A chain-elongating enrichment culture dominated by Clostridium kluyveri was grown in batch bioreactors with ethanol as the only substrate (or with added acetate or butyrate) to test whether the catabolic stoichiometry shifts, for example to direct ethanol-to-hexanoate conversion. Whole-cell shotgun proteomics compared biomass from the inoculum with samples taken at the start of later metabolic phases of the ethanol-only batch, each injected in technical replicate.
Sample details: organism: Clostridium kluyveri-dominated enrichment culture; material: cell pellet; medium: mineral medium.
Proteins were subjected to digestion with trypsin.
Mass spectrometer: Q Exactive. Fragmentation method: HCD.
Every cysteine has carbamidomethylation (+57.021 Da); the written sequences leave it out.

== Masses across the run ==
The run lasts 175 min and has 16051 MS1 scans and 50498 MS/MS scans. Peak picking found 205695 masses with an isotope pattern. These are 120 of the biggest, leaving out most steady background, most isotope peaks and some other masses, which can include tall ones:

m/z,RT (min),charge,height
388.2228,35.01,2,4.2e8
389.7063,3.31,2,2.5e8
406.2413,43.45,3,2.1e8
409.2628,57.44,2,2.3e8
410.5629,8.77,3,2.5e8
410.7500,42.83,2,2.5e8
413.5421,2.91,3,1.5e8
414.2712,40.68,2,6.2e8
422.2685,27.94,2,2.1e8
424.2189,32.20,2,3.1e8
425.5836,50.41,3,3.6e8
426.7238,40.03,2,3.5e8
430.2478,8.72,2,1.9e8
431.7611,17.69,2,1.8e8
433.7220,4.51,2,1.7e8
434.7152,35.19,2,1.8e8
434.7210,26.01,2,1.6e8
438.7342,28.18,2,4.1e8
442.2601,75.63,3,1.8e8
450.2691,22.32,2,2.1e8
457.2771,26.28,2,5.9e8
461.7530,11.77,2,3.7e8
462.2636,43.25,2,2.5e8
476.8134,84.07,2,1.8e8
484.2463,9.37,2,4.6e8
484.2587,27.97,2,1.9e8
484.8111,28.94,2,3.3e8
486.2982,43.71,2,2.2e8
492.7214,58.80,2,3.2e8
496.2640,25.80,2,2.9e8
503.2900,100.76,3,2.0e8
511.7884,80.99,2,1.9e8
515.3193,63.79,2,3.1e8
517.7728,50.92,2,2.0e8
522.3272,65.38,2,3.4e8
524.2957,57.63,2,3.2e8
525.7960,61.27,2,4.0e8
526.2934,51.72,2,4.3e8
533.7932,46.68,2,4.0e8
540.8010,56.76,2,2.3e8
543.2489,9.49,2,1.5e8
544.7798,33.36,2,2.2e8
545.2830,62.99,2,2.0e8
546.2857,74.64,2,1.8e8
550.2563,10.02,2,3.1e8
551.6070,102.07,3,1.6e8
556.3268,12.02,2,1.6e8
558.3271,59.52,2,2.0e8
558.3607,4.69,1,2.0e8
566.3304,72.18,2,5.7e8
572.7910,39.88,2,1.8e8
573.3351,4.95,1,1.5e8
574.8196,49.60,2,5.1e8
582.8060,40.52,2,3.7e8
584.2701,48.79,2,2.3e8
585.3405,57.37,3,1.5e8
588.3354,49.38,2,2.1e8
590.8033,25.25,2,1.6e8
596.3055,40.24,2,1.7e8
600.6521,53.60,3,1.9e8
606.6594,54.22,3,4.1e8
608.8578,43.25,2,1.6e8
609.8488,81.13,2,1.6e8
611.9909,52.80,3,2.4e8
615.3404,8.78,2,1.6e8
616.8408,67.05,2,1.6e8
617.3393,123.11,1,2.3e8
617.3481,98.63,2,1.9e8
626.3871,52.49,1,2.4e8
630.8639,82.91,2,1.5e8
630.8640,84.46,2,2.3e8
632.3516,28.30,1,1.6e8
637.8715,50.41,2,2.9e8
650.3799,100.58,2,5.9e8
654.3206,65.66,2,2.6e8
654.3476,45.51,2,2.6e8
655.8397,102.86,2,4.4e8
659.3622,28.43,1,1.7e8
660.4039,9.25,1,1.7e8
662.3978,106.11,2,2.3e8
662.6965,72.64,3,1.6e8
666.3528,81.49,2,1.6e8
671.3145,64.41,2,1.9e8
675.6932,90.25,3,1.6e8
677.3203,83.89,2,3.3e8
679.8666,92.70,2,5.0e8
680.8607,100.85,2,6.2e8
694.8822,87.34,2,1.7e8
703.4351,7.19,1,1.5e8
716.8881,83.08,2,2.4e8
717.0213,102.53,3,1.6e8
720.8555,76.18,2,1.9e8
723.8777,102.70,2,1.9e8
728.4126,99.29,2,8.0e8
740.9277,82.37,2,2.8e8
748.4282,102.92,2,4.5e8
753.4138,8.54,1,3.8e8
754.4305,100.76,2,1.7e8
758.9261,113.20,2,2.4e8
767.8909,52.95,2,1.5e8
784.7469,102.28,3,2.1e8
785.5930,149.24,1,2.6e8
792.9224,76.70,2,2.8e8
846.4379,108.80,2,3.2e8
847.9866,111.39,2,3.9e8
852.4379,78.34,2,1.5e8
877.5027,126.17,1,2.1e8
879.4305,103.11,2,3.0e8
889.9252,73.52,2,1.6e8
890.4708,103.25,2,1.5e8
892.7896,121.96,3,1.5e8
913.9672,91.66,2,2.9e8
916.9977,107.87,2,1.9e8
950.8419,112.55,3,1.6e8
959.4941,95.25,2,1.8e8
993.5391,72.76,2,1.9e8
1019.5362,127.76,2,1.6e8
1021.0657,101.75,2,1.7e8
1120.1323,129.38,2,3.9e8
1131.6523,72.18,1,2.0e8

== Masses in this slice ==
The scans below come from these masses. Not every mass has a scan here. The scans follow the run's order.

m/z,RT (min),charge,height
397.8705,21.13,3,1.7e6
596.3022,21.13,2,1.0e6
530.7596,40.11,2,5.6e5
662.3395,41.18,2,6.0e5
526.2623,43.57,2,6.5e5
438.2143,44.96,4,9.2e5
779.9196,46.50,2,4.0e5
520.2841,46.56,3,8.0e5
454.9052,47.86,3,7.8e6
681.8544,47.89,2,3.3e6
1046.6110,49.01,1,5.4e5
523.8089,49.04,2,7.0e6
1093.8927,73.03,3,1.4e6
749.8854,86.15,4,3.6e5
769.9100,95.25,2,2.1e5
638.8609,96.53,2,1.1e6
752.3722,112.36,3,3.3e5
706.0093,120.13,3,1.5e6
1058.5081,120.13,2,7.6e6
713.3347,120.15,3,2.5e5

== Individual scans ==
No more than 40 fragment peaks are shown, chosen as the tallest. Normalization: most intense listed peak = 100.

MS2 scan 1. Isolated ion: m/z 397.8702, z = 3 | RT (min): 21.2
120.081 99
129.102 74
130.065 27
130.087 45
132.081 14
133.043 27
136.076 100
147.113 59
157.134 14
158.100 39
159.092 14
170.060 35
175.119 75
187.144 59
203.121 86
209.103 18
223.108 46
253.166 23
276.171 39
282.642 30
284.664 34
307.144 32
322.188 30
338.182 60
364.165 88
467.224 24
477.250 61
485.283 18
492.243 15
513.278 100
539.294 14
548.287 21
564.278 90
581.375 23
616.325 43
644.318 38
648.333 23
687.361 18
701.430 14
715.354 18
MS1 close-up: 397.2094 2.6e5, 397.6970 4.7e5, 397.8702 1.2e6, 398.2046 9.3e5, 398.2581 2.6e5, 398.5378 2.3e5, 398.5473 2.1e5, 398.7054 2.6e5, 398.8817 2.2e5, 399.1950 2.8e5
Fragment assignments: y1-H2O (129.102) | y1-NH3 (130.087) | imm. C(cam) (133.043) | y1 (147.113) | b2-NH3 (253.166) | y2 (307.144) | y3 (364.165) | y4 (477.250) | a4 (485.283) | b4 (513.278) | y5 (548.287) | a5 (616.325) | b5 (644.318) | a6 (687.361) | b6 (715.354)
Sequences that fit:
- LRENMAIGCK	almost certain

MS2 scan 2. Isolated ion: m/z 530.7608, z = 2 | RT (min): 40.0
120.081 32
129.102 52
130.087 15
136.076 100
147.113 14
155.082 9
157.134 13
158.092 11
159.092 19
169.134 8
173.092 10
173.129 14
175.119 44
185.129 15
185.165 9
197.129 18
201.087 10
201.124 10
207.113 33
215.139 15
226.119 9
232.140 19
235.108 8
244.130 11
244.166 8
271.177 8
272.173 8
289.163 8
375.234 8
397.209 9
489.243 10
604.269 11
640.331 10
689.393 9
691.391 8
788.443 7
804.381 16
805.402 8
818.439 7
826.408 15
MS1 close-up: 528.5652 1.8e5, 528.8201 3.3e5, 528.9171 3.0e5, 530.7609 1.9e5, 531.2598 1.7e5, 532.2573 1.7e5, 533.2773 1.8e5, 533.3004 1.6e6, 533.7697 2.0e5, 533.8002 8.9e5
Fragment assignments: y1-H2O (129.102) | y1-NH3 (130.087) | imm. Y (136.076) | y1 (147.113) | imm. W (159.092) | a2 (207.113) | b2 (235.108) | y3 (397.209) | y5 (640.331) | y6 (826.408)
Sequences that fit:
- YAWDKYSK	highly likely

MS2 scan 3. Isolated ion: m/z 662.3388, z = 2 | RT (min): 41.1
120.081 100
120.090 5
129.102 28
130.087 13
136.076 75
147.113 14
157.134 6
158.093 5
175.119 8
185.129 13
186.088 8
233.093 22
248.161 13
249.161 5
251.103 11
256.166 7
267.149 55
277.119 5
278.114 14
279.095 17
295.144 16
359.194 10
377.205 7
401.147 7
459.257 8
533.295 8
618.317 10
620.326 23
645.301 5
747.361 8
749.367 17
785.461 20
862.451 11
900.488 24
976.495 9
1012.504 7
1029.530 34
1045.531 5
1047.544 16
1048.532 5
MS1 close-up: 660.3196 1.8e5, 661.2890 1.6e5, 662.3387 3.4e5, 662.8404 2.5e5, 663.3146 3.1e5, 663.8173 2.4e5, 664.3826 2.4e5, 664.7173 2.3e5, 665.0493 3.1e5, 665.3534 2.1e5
Fragment assignments: imm. F (120.081) | y1-H2O (129.102) | y1-NH3 (130.087) | y1 (147.113) | a2 (267.149) | FE internal (277.119) | b2 (295.144) | y4 (459.257) | y7 (785.461) | y8 (900.488) | y9-NH3 (1012.504) | y9 (1029.530)
Sequences that fit:
- FFEN(deam)GIRPSQK	almost certain

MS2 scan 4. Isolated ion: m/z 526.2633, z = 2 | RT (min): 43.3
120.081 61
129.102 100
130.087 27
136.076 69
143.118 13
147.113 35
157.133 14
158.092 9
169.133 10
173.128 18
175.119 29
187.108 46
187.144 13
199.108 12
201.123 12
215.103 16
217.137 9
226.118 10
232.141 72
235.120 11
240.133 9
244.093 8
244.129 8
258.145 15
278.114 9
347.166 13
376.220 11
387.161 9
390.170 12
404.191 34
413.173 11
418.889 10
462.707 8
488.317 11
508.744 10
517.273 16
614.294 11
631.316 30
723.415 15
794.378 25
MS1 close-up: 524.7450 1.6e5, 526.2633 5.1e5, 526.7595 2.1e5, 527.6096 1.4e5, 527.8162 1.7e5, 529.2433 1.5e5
Fragment assignments: imm. Y (136.076) | y1-NH3 (158.092) | y1 (175.119) | y2 (232.141) | b3-H2O (240.133) | b3 (258.145) | y3 (347.166) | y4-NH3 (387.161) | y4 (404.191) | y5 (517.273) | y6-NH3 (614.294) | y6 (631.316) | y7 (794.378)
Sequences that fit:
- SGIYNLGN(deam)GR	almost certain

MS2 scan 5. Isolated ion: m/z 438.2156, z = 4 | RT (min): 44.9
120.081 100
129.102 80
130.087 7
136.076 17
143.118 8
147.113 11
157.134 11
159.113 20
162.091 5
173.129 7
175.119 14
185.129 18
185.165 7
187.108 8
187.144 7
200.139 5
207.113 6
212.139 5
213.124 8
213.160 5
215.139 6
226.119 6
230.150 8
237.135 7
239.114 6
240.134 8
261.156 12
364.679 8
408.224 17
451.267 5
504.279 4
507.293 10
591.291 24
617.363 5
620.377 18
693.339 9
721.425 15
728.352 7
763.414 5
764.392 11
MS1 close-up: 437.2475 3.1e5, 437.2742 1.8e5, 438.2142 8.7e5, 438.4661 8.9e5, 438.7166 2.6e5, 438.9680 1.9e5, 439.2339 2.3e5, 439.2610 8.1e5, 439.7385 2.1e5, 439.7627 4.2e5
Fragment assignments: imm. F (120.081) | imm. Y (136.076) | y1 (175.119) | a2 (207.113) | y6++ (364.679) | y5 (591.291) | y6 (728.352)
Sequences that fit:
- FSVVHTSYTHGEMVR	about even

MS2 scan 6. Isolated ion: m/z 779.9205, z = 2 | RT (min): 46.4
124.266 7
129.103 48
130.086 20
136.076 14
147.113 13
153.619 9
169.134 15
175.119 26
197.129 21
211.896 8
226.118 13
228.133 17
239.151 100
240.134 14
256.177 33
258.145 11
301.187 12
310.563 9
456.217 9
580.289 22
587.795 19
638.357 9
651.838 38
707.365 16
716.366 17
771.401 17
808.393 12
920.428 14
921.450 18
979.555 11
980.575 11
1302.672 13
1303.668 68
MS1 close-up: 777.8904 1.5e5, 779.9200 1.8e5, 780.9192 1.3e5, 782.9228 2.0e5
Fragment assignments: imm. Y (136.076) | PV-CO internal (169.134) | y1 (175.119) | PV internal (197.129) | b2-NH3 (239.151) | b2 (256.177) | y4 (580.289) | b6 (638.357) | prec-NH3++ (771.401) | y6 (808.393) | b9 (979.555) | y11 (1303.668)
Sequences that fit:
- VRPVGELVENQYR	highly likely

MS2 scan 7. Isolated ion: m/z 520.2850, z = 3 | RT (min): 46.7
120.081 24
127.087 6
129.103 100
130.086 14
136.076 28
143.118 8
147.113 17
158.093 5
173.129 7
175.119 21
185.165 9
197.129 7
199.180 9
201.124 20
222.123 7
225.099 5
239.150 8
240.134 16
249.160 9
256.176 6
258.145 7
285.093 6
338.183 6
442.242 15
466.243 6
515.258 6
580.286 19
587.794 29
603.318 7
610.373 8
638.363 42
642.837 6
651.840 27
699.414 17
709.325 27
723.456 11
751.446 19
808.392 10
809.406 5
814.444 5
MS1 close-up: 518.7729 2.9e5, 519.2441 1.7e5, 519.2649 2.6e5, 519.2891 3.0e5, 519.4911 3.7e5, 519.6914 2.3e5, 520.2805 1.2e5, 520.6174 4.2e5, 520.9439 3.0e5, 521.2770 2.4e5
The same neutral mass as scan 6, in a different charge state and at about the same time. The peaks in common include that scan's b2, b6, y1, y4 and y6.
Fragment assignments: b2-NH3++ (120.081) | imm. Y (136.076) | y1-NH3 (158.093) | y1 (175.119) | b2-NH3 (239.150) | b2 (256.176) | y2 (338.183) | y3 (466.243) | y4 (580.286) | b6 (638.363) | y5 (709.325) | a7 (723.456) | b7 (751.446) | y6 (808.392)
Sequences that fit:
- VRPVGELVENQYR	almost certain

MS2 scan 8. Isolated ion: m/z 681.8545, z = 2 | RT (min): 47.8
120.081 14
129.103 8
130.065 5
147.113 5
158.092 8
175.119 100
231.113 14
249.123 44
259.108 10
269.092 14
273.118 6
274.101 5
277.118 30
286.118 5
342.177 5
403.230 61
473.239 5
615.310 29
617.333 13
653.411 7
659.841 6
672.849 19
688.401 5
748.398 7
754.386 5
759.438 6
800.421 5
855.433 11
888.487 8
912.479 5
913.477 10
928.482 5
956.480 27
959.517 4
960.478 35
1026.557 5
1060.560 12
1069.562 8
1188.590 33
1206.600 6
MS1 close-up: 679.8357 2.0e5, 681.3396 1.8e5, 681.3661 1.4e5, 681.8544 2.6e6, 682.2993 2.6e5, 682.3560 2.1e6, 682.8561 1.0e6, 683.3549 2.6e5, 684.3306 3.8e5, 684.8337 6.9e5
Fragment assignments: imm. F (120.081) | y1-NH3 (158.092) | y1 (175.119) | a2 (249.123) | b2-H2O (259.108) | y2-NH3 (273.118) | b2 (277.118) | y3 (403.230) | b4-H2O (473.239) | y5 (615.310) | y10++ (617.333) | prec-H2O++ (672.849) | b6 (748.398) | y6-NH3 (754.386) | y7-NH3 (855.433) | y8-NH3 (956.480) | b8 (960.478) | y9-NH3 (1069.562) | b10 (1188.590)
Sequences that fit:
- EFITTRPDIDR	almost certain

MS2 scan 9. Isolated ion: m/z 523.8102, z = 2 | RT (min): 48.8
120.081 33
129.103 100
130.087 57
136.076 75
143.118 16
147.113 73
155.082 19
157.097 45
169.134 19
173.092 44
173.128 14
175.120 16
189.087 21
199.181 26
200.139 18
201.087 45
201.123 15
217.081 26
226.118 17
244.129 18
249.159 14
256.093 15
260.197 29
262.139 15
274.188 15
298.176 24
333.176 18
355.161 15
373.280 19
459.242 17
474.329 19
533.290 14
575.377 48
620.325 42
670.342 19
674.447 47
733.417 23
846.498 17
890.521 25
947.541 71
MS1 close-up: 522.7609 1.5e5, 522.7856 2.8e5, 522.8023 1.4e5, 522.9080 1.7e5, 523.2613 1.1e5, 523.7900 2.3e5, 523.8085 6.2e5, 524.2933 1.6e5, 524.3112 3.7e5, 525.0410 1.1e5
Fragment assignments: a2 (129.103) | y1-NH3 (130.087) | y1 (147.113) | b2 (157.097) | VT-CO internal (173.128) | SE-CO internal (189.087) | VT internal (201.123) | SE internal (217.081) | b3-H2O (226.118) | b3 (244.129) | y2 (260.197) | b4-H2O (355.161) | y3 (373.280) | y4 (474.329) | y5 (575.377) | y6 (674.447) | y8 (890.521) | y9 (947.541)
Sequences that fit:
- VGSEVTTLIK	almost certain

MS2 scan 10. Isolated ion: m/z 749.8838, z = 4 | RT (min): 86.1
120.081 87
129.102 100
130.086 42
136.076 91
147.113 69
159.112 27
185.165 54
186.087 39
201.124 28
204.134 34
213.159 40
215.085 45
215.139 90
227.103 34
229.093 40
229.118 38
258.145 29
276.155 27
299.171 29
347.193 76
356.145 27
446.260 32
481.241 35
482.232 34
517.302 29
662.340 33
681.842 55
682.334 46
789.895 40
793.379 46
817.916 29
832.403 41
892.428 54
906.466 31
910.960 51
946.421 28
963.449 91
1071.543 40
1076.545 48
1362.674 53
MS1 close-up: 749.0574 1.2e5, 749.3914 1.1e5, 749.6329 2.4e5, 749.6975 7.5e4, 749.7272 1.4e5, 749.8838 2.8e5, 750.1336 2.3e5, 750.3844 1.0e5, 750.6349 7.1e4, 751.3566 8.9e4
Fragment assignments: y1-H2O (129.102) | y1-NH3 (130.086) | imm. Y (136.076) | y1 (147.113) | GGA internal (186.087) | b2 (229.093) | y2-H2O (258.145) | y2 (276.155) | LGGA internal (299.171) | y3 (347.193) | y4 (446.260) | b8++ (482.232) | y5 (517.302) | y15++ (789.895) | y17++ (910.960) | b8-NH3 (946.421) | b8 (963.449) | b9 (1076.545)
Sequences that fit:
- NNLKTDYNLVELGGANRYETNVAVAEK selected as M+1	highly likely

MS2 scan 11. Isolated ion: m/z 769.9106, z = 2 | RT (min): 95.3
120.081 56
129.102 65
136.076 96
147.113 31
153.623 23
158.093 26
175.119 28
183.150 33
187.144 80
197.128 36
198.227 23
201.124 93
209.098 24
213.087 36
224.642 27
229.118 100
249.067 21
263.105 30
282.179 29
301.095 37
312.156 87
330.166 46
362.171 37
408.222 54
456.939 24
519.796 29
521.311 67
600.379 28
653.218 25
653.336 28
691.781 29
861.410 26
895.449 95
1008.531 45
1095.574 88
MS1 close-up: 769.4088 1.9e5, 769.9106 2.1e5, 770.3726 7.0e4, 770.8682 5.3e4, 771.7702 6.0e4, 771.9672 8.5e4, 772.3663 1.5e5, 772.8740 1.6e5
Fragment assignments: imm. F (120.081) | y1-H2O (129.102) | y1 (147.113) | a2 (201.124) | b2 (229.118) | b3-H2O (312.156) | b3 (330.166) | y4 (408.222) | y5 (521.311) | y9 (895.449) | y10 (1008.531) | y11 (1095.574)
Sequences that fit:
- VETISLSATDIGGFK selected as M+1	almost certain

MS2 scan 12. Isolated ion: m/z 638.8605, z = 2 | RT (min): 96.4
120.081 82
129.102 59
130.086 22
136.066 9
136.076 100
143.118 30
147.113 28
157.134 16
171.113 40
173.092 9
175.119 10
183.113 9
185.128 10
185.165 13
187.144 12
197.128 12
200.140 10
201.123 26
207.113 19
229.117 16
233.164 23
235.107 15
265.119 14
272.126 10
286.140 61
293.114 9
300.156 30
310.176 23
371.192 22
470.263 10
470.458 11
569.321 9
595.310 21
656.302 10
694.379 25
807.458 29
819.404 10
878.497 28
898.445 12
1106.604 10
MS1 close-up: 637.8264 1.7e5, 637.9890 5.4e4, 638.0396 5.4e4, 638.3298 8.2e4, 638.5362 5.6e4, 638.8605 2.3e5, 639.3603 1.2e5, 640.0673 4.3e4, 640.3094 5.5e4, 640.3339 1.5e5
Fragment assignments: y1-H2O (129.102) | y1-NH3 (130.086) | imm. Y (136.076) | a2 (143.118) | y1 (147.113) | LA-CO internal (157.134) | b2 (171.113) | LA internal (185.128) | DL-CO internal (201.123) | DL internal (229.117) | VGD internal (272.126) | b3 (286.140) | ADL internal (300.156) | y2 (310.176) | ADLA internal (371.192) | b5 (470.263) | y5 (595.310) | y6 (694.379) | y7 (807.458) | y8 (878.497) | y10 (1106.604)
Sequences that fit:
- VADLAIVGDLYK	almost certain

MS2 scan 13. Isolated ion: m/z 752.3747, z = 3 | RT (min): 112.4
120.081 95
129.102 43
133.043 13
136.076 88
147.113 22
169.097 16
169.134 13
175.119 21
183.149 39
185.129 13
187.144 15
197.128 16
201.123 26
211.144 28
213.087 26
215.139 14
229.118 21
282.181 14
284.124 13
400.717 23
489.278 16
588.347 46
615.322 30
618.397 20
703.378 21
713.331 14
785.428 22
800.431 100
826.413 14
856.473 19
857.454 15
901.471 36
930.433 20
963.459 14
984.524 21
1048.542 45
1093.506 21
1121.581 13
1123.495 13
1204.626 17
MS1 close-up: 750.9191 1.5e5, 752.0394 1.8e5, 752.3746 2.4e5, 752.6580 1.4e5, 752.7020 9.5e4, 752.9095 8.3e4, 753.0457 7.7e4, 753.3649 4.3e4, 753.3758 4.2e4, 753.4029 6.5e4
Fragment assignments: imm. F (120.081) | imm. Y (136.076) | y1 (175.119) | LS internal (201.123) | PD internal (213.087) | y7++ (400.717) | y4 (489.278) | y5 (588.347) | y6 (703.378) | y7 (800.431) | y8 (901.471) | b9 (930.433) | y9 (1048.542) | b10 (1093.506)
Sequences that fit:
- GDDKVNIMGYLFTPDVNLSR selected as M+1	highly likely

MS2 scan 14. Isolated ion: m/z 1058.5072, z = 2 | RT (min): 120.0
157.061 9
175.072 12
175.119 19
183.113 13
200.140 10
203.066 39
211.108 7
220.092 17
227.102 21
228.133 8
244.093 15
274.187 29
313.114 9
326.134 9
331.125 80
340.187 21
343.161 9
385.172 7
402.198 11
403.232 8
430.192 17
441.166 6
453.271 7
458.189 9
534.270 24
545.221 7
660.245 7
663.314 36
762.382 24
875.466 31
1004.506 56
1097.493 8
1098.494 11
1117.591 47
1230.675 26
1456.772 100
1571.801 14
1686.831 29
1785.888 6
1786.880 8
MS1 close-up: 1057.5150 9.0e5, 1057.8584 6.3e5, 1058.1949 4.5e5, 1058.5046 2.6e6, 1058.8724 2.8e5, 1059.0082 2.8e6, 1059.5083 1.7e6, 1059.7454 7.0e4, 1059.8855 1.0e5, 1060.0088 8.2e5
Fragment assignments: a2 (175.072) | y1 (175.119) | QV-CO internal (200.140) | b2 (203.066) | PE internal (227.102) | QV internal (228.133) | DQ internal (244.093) | y2 (274.187) | b3-H2O (313.114) | b3 (331.125) | PEL internal (340.187) | DQV internal (343.161) | a4 (402.198) | y3 (403.232) | b4 (430.192) | PELI internal (453.271) | DQVD internal (458.189) | y4 (534.270) | b5 (545.221) | b6 (660.245) | y5 (663.314) | y6 (762.382) | y7 (875.466) | y8 (1004.506) | y9 (1117.591) | y10 (1230.675) | y12 (1456.772) | y13 (1571.801) | y14 (1686.831) | y15 (1785.888) | y15 isotope (1786.880)
Sequences that fit:
- SDQVDDPELIELVEMEVR	almost certain

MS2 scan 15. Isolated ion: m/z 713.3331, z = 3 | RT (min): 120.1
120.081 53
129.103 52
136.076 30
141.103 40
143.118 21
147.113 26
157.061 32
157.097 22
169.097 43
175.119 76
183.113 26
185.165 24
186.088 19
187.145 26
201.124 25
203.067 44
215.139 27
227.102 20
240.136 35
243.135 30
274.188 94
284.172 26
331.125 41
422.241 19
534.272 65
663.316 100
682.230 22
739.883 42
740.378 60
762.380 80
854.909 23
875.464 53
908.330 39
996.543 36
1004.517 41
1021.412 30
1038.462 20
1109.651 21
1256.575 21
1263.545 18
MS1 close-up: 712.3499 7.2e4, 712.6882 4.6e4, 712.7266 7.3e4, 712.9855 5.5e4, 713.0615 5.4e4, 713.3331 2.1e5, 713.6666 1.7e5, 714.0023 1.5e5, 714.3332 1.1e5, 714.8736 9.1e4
Against scan 14, the neutral mass is about 21.98 Da heavier. Shared peaks include scan 14's b3, y1, y2, y4, y5, y6, y7 and y8.
Fragment assignments: y1 (175.119) | b2 (203.067) | IE-CO internal (215.139) | IE internal (243.135) | y2 (274.188) | b3 (331.125) | y4 (534.272) | y5 (663.316) | y12++ (739.883) | y12++ isotope (740.378) | y6 (762.380) | y14++ (854.909) | y7 (875.464) | b8 (908.330) | y8 (1004.517) | b9 (1021.412) | b11 (1263.545)
Sequences that fit:
- SDQVDDPELIELVEMEVR and a sodium ion in place of a proton (+21.982 Da), position not fixed by the fragments	highly likely

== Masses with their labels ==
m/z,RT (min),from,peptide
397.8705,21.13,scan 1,LRENMAIGCK
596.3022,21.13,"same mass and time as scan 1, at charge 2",LRENMAIGCK
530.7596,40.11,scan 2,YAWDKYSK
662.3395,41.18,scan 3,FFEN(deam)GIRPSQK
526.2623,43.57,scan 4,SGIYNLGN(deam)GR
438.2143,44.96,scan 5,FSVVHTSYTHGEMVR (uncertain)
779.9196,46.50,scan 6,VRPVGELVENQYR
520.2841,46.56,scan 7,VRPVGELVENQYR
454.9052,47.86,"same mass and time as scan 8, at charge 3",EFITTRPDIDR
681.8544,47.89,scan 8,EFITTRPDIDR
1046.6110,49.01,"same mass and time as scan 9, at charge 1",VGSEVTTLIK
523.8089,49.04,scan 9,VGSEVTTLIK
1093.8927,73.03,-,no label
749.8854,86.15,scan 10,NNLKTDYNLVELGGANRYETNVAVAEK selected as M+1
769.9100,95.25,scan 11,VETISLSATDIGGFK selected as M+1
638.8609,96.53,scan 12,VADLAIVGDLYK
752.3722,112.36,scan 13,GDDKVNIMGYLFTPDVNLSR selected as M+1
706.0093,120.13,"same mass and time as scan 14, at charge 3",SDQVDDPELIELVEMEVR
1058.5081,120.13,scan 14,SDQVDDPELIELVEMEVR
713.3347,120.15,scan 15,"SDQVDDPELIELVEMEVR and a sodium ion in place of a proton (+21.982 Da), position not fixed by the fragments"